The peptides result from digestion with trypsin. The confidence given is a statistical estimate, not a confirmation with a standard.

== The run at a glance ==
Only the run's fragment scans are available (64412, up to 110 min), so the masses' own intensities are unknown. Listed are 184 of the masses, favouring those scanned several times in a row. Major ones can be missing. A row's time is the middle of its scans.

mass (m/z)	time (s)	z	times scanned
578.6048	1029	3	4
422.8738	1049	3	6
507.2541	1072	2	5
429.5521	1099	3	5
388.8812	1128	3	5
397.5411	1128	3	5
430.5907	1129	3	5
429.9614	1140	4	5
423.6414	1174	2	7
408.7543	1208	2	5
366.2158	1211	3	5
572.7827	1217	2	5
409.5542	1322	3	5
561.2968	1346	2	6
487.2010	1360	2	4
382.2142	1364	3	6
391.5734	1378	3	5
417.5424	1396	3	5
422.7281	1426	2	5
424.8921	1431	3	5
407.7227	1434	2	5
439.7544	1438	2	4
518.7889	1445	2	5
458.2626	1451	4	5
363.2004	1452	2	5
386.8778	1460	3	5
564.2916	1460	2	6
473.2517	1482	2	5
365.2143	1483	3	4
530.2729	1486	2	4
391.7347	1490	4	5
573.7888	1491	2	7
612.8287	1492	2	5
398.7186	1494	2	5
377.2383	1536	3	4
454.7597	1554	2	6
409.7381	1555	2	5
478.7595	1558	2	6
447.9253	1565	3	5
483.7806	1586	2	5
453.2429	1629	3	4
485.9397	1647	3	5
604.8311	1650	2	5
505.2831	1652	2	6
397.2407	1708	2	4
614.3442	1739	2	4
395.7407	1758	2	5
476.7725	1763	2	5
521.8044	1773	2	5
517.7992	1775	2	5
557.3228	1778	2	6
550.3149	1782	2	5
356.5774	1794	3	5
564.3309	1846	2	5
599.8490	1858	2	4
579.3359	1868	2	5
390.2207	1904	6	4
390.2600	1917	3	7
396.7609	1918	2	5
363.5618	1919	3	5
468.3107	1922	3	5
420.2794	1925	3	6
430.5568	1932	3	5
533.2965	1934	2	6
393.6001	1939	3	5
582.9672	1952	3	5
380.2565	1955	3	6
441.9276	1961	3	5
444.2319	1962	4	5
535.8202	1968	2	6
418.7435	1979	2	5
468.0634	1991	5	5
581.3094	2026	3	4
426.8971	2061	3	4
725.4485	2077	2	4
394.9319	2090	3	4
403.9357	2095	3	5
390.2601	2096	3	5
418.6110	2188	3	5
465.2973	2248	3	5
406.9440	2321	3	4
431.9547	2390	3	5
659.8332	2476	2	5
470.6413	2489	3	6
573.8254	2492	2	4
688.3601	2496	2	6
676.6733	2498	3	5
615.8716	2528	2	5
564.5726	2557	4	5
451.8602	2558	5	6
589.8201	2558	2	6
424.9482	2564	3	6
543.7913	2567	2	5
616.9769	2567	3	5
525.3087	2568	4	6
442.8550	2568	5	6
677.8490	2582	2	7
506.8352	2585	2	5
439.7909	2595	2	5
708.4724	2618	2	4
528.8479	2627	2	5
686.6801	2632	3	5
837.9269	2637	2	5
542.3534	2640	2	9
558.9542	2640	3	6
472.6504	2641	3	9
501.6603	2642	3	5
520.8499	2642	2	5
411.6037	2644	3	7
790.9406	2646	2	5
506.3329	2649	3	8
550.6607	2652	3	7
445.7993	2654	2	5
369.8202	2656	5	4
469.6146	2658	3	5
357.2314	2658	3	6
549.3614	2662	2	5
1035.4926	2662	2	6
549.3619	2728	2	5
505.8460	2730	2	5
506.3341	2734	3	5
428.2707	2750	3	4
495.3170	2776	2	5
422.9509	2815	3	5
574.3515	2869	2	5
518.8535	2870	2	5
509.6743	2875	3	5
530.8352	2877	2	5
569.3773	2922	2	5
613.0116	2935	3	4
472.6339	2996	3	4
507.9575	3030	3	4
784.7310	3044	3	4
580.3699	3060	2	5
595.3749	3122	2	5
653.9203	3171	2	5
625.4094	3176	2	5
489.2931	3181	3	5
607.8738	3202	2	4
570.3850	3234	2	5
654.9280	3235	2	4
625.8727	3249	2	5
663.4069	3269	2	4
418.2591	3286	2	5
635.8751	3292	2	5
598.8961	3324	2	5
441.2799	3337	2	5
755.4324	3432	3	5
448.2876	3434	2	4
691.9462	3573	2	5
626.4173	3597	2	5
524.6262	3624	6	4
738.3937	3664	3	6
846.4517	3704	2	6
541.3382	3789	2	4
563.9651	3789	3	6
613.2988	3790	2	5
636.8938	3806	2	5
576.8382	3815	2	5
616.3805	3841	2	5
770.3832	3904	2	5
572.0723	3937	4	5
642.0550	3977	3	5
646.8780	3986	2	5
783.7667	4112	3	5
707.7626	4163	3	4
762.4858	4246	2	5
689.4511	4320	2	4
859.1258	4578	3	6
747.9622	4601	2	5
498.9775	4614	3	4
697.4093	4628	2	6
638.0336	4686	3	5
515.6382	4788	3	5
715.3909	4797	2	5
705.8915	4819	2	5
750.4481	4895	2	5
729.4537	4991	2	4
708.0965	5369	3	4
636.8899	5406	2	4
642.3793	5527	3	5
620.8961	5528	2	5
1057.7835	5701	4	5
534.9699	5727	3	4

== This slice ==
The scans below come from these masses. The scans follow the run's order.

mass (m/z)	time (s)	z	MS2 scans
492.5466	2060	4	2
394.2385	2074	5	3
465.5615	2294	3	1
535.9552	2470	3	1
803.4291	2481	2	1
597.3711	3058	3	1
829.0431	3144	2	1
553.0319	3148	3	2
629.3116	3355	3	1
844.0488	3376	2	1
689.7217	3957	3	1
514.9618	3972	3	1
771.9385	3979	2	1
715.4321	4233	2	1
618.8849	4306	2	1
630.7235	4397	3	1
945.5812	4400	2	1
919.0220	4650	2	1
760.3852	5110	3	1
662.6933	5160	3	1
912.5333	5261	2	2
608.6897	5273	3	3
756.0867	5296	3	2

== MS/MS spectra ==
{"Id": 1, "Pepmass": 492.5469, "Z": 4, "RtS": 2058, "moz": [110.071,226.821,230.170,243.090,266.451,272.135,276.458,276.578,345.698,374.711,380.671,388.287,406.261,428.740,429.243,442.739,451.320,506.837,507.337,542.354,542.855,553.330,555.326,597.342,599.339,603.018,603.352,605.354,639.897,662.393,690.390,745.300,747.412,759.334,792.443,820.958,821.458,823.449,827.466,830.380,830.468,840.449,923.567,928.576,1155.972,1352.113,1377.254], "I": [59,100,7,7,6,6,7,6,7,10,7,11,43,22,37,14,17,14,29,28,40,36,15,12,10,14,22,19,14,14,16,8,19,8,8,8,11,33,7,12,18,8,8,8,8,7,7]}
Match: [+304.2071]-TFHGHAEK[+304.2071]K[+304.2071]
Confidence in the match: 0.99
Assigned peaks:
y1: 451.320
y3^2: 506.837
y4^2: 542.354
b1: 406.261
b2: 553.330
b3: 690.390
b3^2: 345.698
b4: 747.412
b5^2: 442.739
a3: 662.393
immonium H: 110.071

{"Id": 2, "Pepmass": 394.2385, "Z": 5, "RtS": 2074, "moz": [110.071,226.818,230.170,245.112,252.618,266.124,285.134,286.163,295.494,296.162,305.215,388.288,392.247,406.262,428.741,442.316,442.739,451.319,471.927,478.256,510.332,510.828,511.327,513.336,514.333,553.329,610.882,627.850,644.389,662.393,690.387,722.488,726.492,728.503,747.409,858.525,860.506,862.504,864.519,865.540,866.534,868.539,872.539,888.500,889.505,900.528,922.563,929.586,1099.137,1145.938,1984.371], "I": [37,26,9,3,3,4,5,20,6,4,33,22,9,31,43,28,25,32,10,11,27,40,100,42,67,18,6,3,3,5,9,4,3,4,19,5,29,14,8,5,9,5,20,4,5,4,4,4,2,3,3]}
Same neutral mass as scan 1, at another charge and at about the same time. The peaks in common include that scan's b1, b2, b3, b4, b5^2 and y1.
Match: [+304.2071]-TFHGHAEK[+304.2071]K[+304.2071]
Confidence in the match: 0.99
Assigned peaks:
y1: 451.319
y2^2: 442.316
y5^2: 610.882
b1: 406.262
b2: 553.329
b3: 690.387
b4: 747.409
b5^2: 442.739
b5^3: 295.494
b6^2: 478.256
a3: 662.393
internal-GHA: 266.124
immonium H: 110.071
intact tag: 305.215

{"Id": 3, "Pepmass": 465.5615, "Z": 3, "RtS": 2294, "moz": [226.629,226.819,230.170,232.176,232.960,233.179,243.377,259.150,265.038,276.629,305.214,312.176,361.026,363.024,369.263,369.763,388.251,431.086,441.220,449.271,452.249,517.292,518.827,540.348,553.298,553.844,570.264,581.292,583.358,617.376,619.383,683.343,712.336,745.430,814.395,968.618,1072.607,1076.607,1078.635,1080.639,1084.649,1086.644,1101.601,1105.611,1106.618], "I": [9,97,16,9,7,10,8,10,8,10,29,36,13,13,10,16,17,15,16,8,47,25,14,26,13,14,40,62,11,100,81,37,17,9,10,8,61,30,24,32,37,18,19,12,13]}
Match: [+304.2071]-M[+15.9949]EMLEEHR
Confidence in the match: 0.99
Assigned peaks:
y2: 312.176
y3: 441.220
y4: 570.264
y5: 683.343
y6: 814.395
b1: 452.249
b2: 581.292
b3: 712.336
y4-18^2: 276.629
b2-64: 517.292
a2: 553.298
intact tag: 305.214

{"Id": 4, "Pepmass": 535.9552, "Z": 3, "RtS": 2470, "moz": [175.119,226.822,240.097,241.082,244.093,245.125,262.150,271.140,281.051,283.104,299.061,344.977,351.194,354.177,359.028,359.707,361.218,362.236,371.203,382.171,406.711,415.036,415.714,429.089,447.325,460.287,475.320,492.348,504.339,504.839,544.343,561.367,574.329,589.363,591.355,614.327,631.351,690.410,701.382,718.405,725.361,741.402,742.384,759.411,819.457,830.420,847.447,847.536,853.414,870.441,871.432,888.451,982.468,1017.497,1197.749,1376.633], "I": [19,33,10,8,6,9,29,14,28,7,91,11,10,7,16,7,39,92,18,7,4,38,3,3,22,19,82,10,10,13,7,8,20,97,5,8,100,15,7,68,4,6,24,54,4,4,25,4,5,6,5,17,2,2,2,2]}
Match: [+304.2071]-GLNEEQGNVVSR
Confidence in the match: 0.99
Assigned peaks:
y1: 175.119
y2: 262.150
y3: 361.218
y4: 460.287
y5: 574.329
y6: 631.351
y7: 759.411
y8: 888.451
y9: 1017.497
b1: 362.236
b2: 475.320
b3: 589.363
b4: 718.405
b5: 847.447
y2-17: 245.125
y6-17: 614.327
y7-18: 741.402
y7-17: 742.384
y7-18^2: 371.203
y8-18: 870.441
y8-17: 871.432
b4-17: 701.382
b5-17: 830.420
a2: 447.325
a3: 561.367
a4: 690.410
a5: 819.457
internal-NE: 244.093
internal-GNV: 271.140

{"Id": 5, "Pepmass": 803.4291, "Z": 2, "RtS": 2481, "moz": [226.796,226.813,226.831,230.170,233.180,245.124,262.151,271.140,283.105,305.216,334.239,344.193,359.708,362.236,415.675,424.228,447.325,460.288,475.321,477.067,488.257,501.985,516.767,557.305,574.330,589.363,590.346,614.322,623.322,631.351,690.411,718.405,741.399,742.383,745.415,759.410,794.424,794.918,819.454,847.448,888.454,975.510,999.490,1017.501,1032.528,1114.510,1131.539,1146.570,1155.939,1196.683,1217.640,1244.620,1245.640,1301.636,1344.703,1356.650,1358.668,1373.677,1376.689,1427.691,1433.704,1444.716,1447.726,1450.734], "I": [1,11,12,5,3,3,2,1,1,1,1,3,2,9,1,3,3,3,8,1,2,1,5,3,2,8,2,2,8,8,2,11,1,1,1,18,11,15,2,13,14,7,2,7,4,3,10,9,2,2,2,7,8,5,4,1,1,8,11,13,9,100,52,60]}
The same neutral mass as scan 4, at another charge and at about the same time. Recurring here: that scan's b5, y2, y4, y5, y6, y7, y8 and y9.
Match: [+304.2071]-GLNEEQGNVVSR
Confidence in the match: 0.99
Assigned peaks:
y2: 262.151
y4: 460.288
y5: 574.330
y6: 631.351
y7: 759.410
y8: 888.454
y9: 1017.501
y10: 1131.539
y11: 1244.620
b1: 362.236
b2: 475.321
b3: 589.363
b4: 718.405
b5: 847.448
b6: 975.510
b7: 1032.528
b8: 1146.570
b9: 1245.640
b10: 1344.703
y2-17: 245.124
y3-17: 344.193
y5-17: 557.305
y6-17: 614.322
y7-18: 741.399
y7-17: 742.383
y9-18: 999.490
y10-17: 1114.510
a1: 334.239
a2: 447.325
a4: 690.411
a5: 819.454
a9: 1217.640
precursor-18^2: 794.424
precursor-17^2: 794.918
internal-GNV: 271.140
intact tag: 305.216

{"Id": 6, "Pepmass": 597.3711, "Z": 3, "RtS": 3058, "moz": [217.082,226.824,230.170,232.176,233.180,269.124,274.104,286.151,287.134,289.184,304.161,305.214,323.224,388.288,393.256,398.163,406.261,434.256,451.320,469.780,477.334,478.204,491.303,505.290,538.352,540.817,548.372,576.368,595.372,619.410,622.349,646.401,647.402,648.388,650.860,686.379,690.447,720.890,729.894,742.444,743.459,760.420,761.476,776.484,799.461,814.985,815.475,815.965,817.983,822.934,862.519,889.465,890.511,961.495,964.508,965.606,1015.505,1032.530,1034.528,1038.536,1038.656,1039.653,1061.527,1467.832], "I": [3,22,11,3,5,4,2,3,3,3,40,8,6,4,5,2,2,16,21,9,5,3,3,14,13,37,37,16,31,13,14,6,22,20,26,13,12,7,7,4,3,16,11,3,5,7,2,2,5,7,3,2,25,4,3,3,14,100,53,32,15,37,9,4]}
Match: [+304.2071]-K[+304.2071]YEAAAPK[+304.2071]
Confidence in the match: 0.90
Assigned peaks:
y1: 451.320
y2: 548.372
y3: 619.410
y4: 690.447
y5: 761.476
intact tag: 305.214

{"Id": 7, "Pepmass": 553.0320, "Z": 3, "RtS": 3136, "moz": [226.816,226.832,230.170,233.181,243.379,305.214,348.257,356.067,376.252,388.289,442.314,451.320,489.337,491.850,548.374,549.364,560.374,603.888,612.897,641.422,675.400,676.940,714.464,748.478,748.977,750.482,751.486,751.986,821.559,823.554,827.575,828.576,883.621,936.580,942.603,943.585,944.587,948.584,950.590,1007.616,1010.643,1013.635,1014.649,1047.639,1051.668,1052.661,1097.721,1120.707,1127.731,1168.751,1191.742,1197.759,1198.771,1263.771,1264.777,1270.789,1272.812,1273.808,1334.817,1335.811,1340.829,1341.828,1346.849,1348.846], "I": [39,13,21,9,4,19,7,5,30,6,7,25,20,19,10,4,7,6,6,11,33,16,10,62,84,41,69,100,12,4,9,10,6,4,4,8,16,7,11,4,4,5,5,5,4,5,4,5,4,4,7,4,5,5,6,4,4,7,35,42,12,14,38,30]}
Match: [+304.2071]-AIADVK[+304.2071]K[+304.2071]
Confidence in the match: 0.99
Assigned peaks:
y1: 451.320
y2: 883.621
y2^2: 442.314
y3^2: 491.850
y4: 1097.721
y4^2: 549.364
y5: 1168.751
y6^2: 641.422
b1: 376.252
b2: 489.337
b3: 560.374
b4: 675.400
b6^2: 603.888
a1: 348.257
intact tag: 305.214

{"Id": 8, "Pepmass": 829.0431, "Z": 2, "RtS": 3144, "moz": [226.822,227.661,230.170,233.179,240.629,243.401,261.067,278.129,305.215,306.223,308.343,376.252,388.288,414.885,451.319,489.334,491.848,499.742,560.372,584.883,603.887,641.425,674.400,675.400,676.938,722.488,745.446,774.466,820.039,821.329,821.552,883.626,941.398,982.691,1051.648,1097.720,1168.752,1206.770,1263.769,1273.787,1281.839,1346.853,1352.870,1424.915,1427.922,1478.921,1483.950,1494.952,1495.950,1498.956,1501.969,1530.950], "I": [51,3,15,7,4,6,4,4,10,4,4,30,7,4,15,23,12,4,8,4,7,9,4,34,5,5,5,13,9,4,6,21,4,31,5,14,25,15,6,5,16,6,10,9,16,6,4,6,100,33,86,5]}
The same neutral mass as scan 7, in a different charge state and at about the same time. Shared peaks include that scan's b3, b4, b6^2, y1, y2, y4, y5 and y6^2.
Match: [+304.2071]-AIADVK[+304.2071]K[+304.2071]
Confidence in the match: 0.99
Assigned peaks:
y1: 451.319
y2: 883.626
y3: 982.691
y4: 1097.720
y5: 1168.752
y5^2: 584.883
y6: 1281.839
y6^2: 641.425
b1: 376.252
b2: 489.334
b3: 560.372
b4: 675.400
b5: 774.466
b6: 1206.770
b6^2: 603.887
precursor-18^2: 820.039
intact tag: 305.215

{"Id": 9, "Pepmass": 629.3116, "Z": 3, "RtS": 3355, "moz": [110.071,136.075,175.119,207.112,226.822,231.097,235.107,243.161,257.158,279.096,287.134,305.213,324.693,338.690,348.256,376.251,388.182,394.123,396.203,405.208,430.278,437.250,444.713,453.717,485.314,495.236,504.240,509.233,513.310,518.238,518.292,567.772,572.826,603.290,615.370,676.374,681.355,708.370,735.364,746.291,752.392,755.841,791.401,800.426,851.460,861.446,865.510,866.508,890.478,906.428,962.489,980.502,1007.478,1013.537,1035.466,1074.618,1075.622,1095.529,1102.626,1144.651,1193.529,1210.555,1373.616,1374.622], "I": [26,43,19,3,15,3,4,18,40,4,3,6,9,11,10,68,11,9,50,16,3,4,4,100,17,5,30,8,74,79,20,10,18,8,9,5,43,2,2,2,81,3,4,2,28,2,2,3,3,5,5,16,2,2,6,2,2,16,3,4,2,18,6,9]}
Match: [+304.2071]-AHYDDEVAYITER
Confidence in the match: 0.99
Assigned peaks:
y1: 175.119
y3: 405.208
y4: 518.292
y5: 681.355
y6: 752.392
y7: 851.460
y8: 980.502
y9: 1095.529
y10: 1210.555
y11: 1373.616
y12^2: 755.841
b1: 376.251
b2: 513.310
b2^2: 257.158
b3: 676.374
b3^2: 338.690
b4: 791.401
b4^2: 396.203
b5: 906.428
b5^2: 453.717
b6: 1035.466
b6^2: 518.238
b7^2: 567.772
b8^2: 603.290
y2-17: 287.134
y3-17: 388.182
y6-17: 735.364
y8-18: 962.489
y10-17: 1193.529
b5-18^2: 444.713
b6-18^2: 509.233
a1: 348.256
a2: 485.314
a6: 1007.478
internal-AY-28: 207.112
internal-TE: 231.097
internal-AY: 235.107
internal-YD: 279.096
internal-YDD: 394.123
immonium H: 110.071
immonium Y: 136.075
intact tag: 305.213
y11 M+1: 1374.622

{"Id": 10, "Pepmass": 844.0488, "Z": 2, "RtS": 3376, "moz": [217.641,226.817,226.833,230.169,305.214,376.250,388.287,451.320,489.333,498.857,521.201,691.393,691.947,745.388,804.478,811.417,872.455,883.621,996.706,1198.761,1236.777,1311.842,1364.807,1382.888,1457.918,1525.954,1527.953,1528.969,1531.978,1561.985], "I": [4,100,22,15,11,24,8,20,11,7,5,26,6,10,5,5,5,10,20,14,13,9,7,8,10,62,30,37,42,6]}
Match: [+304.2071]-AISDLK[+304.2071]K[+304.2071]
Confidence in the match: 0.98
Assigned peaks:
y1: 451.320
y2: 883.621
y3: 996.706
y5: 1198.761
y6: 1311.842
b1: 376.250
b2: 489.333
b4: 691.393
b5: 804.478
b6: 1236.777
intact tag: 305.214

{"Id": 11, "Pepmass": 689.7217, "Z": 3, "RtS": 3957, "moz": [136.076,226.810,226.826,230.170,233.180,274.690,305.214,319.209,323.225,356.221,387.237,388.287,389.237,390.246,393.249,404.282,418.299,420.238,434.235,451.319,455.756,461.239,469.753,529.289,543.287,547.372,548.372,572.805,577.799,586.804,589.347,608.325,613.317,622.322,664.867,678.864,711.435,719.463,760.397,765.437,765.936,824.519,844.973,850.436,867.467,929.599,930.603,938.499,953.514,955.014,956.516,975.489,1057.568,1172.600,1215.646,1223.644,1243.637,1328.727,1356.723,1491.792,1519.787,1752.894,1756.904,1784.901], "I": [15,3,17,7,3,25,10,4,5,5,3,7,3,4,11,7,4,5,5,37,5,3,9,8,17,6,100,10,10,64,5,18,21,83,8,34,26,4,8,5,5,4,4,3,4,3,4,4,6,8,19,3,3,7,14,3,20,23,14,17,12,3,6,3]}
Match: [+304.2071]-RYNEAFSAIYPK[+304.2071]
Confidence in the match: 0.99
Assigned peaks:
y1: 451.319
y2: 548.372
y2^2: 274.690
y3: 711.435
y3^2: 356.221
y4: 824.519
b4: 867.467
b4^2: 434.235
b5: 938.499
b5^2: 469.753
b6^2: 543.287
b7: 1172.600
b7^2: 586.804
b8: 1243.637
b8^2: 622.322
b9: 1356.723
b9^2: 678.864
b10: 1519.787
b10^2: 760.397
b4-17: 850.436
b5-17^2: 461.239
b7-18^2: 577.799
b8-18^2: 613.317
a8: 1215.646
a9: 1328.727
a10: 1491.792
immonium Y: 136.076
intact tag: 305.214

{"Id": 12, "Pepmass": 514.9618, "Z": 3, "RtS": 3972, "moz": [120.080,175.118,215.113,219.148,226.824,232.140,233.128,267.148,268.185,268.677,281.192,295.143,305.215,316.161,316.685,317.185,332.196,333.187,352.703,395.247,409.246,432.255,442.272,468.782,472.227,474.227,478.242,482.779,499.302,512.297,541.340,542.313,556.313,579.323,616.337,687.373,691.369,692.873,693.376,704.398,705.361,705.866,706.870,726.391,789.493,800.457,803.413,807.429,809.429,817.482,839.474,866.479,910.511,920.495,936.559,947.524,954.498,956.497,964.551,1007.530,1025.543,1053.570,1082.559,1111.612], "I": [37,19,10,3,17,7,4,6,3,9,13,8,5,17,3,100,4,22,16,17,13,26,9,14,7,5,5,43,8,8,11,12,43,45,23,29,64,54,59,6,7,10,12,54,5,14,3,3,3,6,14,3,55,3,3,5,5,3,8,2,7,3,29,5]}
Match: [+304.2071]-RGDAIFFVTGR
Confidence in the match: 0.99
Assigned peaks:
y1: 175.118
y2: 232.140
y3: 333.187
y4: 432.255
y5: 579.323
y6: 726.391
y7: 839.474
y8: 910.511
y9: 1025.543
y10: 1082.559
b3^2: 317.185
b4: 704.398
b4^2: 352.703
b5: 817.482
b5^2: 409.246
b6: 964.551
b6^2: 482.779
b7: 1111.612
b7^2: 556.313
y2-17: 215.113
y3-17: 316.161
y9-18: 1007.530
b3-17: 616.337
b4-17: 687.373
b5-17: 800.457
b6-17: 947.524
a5: 789.493
a6: 936.559
internal-FF-28: 267.148
internal-FF: 295.143
internal-AIF: 332.196
immonium F: 120.080
intact tag: 305.215

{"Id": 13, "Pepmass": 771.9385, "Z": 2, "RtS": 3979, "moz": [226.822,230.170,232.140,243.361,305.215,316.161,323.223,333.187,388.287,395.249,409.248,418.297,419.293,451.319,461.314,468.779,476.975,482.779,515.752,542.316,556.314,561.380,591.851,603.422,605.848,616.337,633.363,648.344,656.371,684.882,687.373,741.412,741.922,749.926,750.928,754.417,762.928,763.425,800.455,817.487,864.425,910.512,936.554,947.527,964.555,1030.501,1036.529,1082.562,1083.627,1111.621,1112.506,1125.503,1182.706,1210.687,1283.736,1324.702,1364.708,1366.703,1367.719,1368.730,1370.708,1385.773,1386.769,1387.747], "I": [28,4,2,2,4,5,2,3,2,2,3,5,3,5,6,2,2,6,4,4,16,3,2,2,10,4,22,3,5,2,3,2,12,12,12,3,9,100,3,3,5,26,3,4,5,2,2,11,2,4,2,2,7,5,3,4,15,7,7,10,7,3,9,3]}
The same neutral mass as scan 12, at another charge and at about the same time. Shared peaks include scan 12's b6, b6^2, b7, b7^2, y2, y3, y8 and y10.
Match: [+304.2071]-RGDAIFFVTGR
Confidence in the match: 0.99
Assigned peaks:
y2: 232.140
y3: 333.187
y8: 910.512
y10: 1082.562
b1: 461.314
b3: 633.363
b5: 817.487
b5^2: 409.248
b6: 964.555
b6^2: 482.779
b7: 1111.621
b7^2: 556.314
b8: 1210.687
b8^2: 605.848
b9^2: 656.371
b10^2: 684.882
y3-17: 316.161
b3-17: 616.337
b4-17: 687.373
b5-17: 800.455
b6-17: 947.527
a6: 936.554
a7: 1083.627
precursor-18^2: 762.928
precursor-17^2: 763.425
intact tag: 305.215

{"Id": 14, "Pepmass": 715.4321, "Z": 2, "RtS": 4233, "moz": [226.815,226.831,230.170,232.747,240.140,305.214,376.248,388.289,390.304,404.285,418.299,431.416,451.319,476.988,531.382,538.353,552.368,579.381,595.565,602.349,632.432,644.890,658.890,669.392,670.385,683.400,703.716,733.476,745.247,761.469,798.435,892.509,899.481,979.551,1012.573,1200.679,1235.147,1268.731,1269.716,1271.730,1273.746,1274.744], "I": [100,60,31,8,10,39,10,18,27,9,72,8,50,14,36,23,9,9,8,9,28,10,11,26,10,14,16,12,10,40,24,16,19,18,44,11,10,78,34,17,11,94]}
Match: [+304.2071]-ILTEMSK[+304.2071]
Confidence in the match: 0.99
Assigned peaks:
y1: 451.319
y2: 538.353
y3: 669.392
y4: 798.435
y5: 899.481
y6: 1012.573
b1: 418.299
b2: 531.382
b3: 632.432
b4: 761.469
b5: 892.509
b6: 979.551
a1: 390.304
a4: 733.476
intact tag: 305.214

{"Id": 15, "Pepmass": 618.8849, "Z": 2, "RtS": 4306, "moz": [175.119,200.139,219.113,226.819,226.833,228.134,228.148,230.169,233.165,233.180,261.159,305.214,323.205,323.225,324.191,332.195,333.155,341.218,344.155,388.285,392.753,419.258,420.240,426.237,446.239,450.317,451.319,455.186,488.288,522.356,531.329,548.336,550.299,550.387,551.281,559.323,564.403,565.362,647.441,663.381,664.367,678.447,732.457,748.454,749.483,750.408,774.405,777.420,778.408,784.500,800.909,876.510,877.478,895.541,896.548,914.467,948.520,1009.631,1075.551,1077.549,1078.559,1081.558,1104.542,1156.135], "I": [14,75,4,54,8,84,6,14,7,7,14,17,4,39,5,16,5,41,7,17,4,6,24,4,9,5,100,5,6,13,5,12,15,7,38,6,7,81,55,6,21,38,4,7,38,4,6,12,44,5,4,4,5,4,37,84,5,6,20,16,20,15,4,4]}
Match: NIIFAINK[+304.2071]
Confidence in the match: 0.99
Assigned peaks:
y1: 451.319
y2: 565.362
y3: 678.447
y4: 749.483
y5: 896.548
y6: 1009.631
b2: 228.134
b3: 341.218
b4: 488.288
b5: 559.323
y2-17: 548.336
y4-17: 732.457
b3-18: 323.205
b3-17: 324.191
a2: 200.139
a5: 531.329
internal-FA: 219.113
internal-IF-28: 233.165
internal-IF: 261.159
internal-IFA: 332.195
internal-FAIN: 446.239
intact tag: 305.214

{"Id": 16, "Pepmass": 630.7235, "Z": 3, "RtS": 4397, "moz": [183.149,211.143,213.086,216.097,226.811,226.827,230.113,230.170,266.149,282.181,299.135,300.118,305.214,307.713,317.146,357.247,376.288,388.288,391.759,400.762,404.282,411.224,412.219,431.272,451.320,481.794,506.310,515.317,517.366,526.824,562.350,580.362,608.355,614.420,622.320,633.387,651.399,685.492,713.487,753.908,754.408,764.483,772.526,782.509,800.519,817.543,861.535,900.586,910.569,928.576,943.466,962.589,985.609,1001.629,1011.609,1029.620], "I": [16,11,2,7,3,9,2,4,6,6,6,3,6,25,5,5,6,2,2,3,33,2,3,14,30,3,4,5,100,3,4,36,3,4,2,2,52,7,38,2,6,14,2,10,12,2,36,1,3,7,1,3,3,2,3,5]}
Match: [+304.2071]-VLPVSQTPLAEK[+304.2071]
Confidence in the match: 0.99
Assigned peaks:
y1: 451.320
y2: 580.362
y3: 651.399
y4: 764.483
y5: 861.535
y5^2: 431.272
y6: 962.589
y6^2: 481.794
b1: 404.282
b2: 517.366
b3: 614.420
b4: 713.487
b5: 800.519
b6: 928.576
b7: 1029.620
y2-18: 562.350
y3-18: 633.387
b5-18: 782.509
b6-18: 910.569
b7-18: 1011.609
a1: 376.288
a4: 685.492
a5: 772.526
a6: 900.586
a7: 1001.629
internal-LP-28: 183.149
internal-LP: 211.143
internal-SQ: 216.097
internal-QT: 230.113
internal-PLA: 282.181
internal-SQT-18: 299.135
internal-SQT: 317.146
internal-PLAE: 411.224
internal-PVSQ: 412.219
intact tag: 305.214

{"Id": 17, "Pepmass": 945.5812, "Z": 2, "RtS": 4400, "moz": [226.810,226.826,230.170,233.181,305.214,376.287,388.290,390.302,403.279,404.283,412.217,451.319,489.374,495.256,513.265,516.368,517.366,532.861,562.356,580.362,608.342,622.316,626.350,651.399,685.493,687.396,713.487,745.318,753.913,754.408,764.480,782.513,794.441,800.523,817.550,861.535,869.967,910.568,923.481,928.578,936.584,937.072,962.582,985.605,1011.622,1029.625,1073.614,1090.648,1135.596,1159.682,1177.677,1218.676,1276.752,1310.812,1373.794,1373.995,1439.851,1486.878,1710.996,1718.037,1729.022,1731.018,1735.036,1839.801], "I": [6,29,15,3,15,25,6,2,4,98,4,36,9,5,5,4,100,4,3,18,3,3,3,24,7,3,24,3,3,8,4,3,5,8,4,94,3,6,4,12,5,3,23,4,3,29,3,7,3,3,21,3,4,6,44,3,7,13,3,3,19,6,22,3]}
Same neutral mass as scan 16, at another charge and at about the same time. Shared peaks include that scan's b6, b7, y1, y2, y3, y4, y5 and y6.
Match: [+304.2071]-VLPVSQTPLAEK[+304.2071]
Confidence in the match: 0.99
Assigned peaks:
y1: 451.319
y2: 580.362
y3: 651.399
y4: 764.480
y5: 861.535
y6: 962.582
y7: 1090.648
y8: 1177.677
y9: 1276.752
y10: 1373.794
y10^2: 687.396
y11: 1486.878
b1: 404.283
b2: 517.366
b4: 713.487
b5: 800.523
b6: 928.578
b7: 1029.625
b11: 1439.851
y2-18: 562.356
y7-17: 1073.614
b5-18: 782.513
b6-18: 910.568
b7-18: 1011.622
a1: 376.287
a2: 489.374
a4: 685.493
precursor-17^2: 937.072
internal-PVSQ: 412.217
internal-PVSQT: 513.265
intact tag: 305.214

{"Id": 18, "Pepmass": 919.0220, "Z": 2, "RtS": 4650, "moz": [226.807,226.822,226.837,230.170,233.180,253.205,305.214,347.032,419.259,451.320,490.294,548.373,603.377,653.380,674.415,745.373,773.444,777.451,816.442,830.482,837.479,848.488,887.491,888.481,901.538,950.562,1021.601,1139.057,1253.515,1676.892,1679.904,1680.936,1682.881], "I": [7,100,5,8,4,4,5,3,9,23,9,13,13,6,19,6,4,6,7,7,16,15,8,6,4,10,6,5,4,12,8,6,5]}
Match: [+304.2071]-NALAYLAYSDK[+304.2071]
Confidence in the match: 0.99
Assigned peaks:
y1: 451.320
y3: 653.380
y4: 816.442
b1: 419.259
b2: 490.294
b3: 603.377
b4: 674.415
b5: 837.479
b6: 950.562
b7: 1021.601
intact tag: 305.214

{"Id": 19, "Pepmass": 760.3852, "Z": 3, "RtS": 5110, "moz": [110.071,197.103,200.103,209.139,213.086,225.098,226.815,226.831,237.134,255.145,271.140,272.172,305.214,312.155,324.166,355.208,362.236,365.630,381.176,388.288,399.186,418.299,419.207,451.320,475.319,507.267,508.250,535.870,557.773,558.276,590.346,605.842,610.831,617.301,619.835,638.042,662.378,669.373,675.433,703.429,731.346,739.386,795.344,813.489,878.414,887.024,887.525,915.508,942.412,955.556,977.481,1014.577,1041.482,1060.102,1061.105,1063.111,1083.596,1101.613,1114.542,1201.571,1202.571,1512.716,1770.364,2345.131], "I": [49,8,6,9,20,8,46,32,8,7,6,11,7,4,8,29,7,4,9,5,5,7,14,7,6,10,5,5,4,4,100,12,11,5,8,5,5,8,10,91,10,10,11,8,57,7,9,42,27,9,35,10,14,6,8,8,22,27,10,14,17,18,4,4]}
Match: [+304.2071]-GIDIPDVSHVFNFDM[+15.9949]PR
Confidence in the match: 0.99
Assigned peaks:
y2: 272.172
y3: 419.207
y6: 795.344
y7: 942.412
y8: 1041.482
b1: 362.236
b2: 475.319
b3: 590.346
b4: 703.429
b6: 915.508
b7: 1014.577
b8: 1101.613
b9^2: 619.835
b10^2: 669.373
y2-17: 255.145
y3-64: 355.208
y5-64: 617.301
y6-64: 731.346
y7-64: 878.414
y8-64: 977.481
y9-64: 1114.542
y10-64: 1201.571
y13-64: 1512.716
b8-18: 1083.596
b9-18^2: 610.831
a4: 675.433
internal-SH-28: 197.103
internal-HV-28: 209.139
internal-PD: 213.086
internal-SH: 225.098
internal-HV: 237.134
internal-PDV: 312.155
internal-VSH: 324.166
internal-PDVS: 399.186
immonium H: 110.071
intact tag: 305.214
y10-64 M+1: 1202.571

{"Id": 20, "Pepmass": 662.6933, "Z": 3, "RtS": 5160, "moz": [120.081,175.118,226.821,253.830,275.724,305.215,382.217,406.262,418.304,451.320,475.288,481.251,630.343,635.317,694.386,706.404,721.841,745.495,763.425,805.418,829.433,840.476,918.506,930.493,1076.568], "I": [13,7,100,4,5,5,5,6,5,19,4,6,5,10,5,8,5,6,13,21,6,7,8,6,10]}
Match: [+304.2071]-TSVNGFSALGLVEMTR
Confidence in the match: 0.99
Assigned peaks:
y1: 175.118
y5: 635.317
y7: 805.418
y8: 918.506
y10: 1076.568
b1: 406.262
b4: 706.404
b5: 763.425
immonium F: 120.081
intact tag: 305.215

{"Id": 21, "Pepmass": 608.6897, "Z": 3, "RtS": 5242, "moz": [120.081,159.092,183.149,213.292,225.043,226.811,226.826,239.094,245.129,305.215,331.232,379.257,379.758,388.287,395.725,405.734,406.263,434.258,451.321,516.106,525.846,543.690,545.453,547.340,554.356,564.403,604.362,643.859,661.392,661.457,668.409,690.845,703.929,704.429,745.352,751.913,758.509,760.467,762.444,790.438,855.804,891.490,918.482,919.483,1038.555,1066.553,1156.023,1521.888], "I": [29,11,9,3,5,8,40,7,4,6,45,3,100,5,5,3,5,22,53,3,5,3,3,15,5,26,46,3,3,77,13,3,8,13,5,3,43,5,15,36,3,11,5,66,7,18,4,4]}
Match: [+304.2071]-ELGWEFPPLK[+304.2071]
Confidence in the match: 0.99
Assigned peaks:
y1: 451.321
y2: 564.403
y3: 661.457
y3^2: 331.232
y4: 758.509
y4^2: 379.758
b1: 434.258
b2: 547.340
b3: 604.362
b4: 790.438
b5: 919.483
b6: 1066.553
a1: 406.263
a4: 762.444
a5: 891.490
a6: 1038.555
internal-FP: 245.129
immonium F: 120.081
immonium W: 159.092
intact tag: 305.215

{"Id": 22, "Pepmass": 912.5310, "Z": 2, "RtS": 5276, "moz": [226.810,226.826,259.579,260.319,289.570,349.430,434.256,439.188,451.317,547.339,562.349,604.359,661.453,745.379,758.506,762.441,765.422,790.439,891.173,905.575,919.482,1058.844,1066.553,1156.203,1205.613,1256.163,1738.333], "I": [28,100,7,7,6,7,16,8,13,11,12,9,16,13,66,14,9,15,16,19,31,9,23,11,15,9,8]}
Same neutral mass as scan 21, in a different charge state. Recurring here: scan 21's b2, b3, b4, b5, b6, y1, y3 and y4.
Match: [+304.2071]-ELGWEFPPLK[+304.2071]
Confidence in the match: 0.99
Assigned peaks:
y1: 451.317
y3: 661.453
y4: 758.506
y5: 905.575
b1: 434.256
b2: 547.339
b3: 604.359
b4: 790.439
b5: 919.482
b6: 1066.553
a4: 762.441

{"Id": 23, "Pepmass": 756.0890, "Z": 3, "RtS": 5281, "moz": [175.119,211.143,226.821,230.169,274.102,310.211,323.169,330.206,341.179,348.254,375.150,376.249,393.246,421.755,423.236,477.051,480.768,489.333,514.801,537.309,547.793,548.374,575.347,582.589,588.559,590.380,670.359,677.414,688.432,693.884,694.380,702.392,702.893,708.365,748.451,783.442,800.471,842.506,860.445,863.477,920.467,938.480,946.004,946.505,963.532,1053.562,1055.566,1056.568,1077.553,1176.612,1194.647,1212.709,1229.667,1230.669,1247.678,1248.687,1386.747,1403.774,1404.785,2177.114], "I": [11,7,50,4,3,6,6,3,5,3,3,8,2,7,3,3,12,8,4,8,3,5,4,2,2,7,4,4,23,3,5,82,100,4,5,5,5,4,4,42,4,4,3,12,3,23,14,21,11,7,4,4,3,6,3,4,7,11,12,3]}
Match: [+304.2071]-ALTSADPLVMYLNEIRR
Confidence in the match: 0.99
Assigned peaks:
y1: 175.119
y6: 800.471
y7: 963.532
y8^2: 547.793
y11: 1403.774
y11^2: 702.392
y16^2: 946.004
b1: 376.249
b2: 489.333
b3: 590.380
b4: 677.414
b5: 748.451
b6: 863.477
y5-17: 670.359
y6-17: 783.442
y7-17: 946.505
y8-17: 1077.553
y9-17: 1176.612
y11-17: 1386.747
y11-17^2: 693.884
a1: 348.254
internal-SAD: 274.102
internal-PLV: 310.211
internal-TSAD: 375.150
y11-17^2 M+1: 694.380
y11^2 M+1: 702.893
y11 M+1: 1404.785

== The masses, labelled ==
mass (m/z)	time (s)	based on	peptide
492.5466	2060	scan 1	[+304.2071]-TFHGHAEK[+304.2071]K[+304.2071]
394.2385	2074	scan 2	[+304.2071]-TFHGHAEK[+304.2071]K[+304.2071]
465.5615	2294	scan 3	[+304.2071]-M[+15.9949]EMLEEHR
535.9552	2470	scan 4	[+304.2071]-GLNEEQGNVVSR
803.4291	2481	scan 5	[+304.2071]-GLNEEQGNVVSR
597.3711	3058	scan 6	[+304.2071]-K[+304.2071]YEAAAPK[+304.2071]
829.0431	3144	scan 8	[+304.2071]-AIADVK[+304.2071]K[+304.2071]
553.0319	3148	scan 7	[+304.2071]-AIADVK[+304.2071]K[+304.2071]
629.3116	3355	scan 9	[+304.2071]-AHYDDEVAYITER
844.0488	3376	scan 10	[+304.2071]-AISDLK[+304.2071]K[+304.2071]
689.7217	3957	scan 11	[+304.2071]-RYNEAFSAIYPK[+304.2071]
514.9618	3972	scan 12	[+304.2071]-RGDAIFFVTGR
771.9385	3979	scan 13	[+304.2071]-RGDAIFFVTGR
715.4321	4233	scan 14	[+304.2071]-ILTEMSK[+304.2071]
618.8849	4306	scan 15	NIIFAINK[+304.2071]
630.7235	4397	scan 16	[+304.2071]-VLPVSQTPLAEK[+304.2071]
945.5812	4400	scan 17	[+304.2071]-VLPVSQTPLAEK[+304.2071]
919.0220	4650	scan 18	[+304.2071]-NALAYLAYSDK[+304.2071]
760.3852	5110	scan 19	[+304.2071]-GIDIPDVSHVFNFDM[+15.9949]PR
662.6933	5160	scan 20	[+304.2071]-TSVNGFSALGLVEMTR
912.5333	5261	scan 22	[+304.2071]-ELGWEFPPLK[+304.2071]
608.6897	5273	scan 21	[+304.2071]-ELGWEFPPLK[+304.2071]
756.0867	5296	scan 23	[+304.2071]-ALTSADPLVMYLNEIRR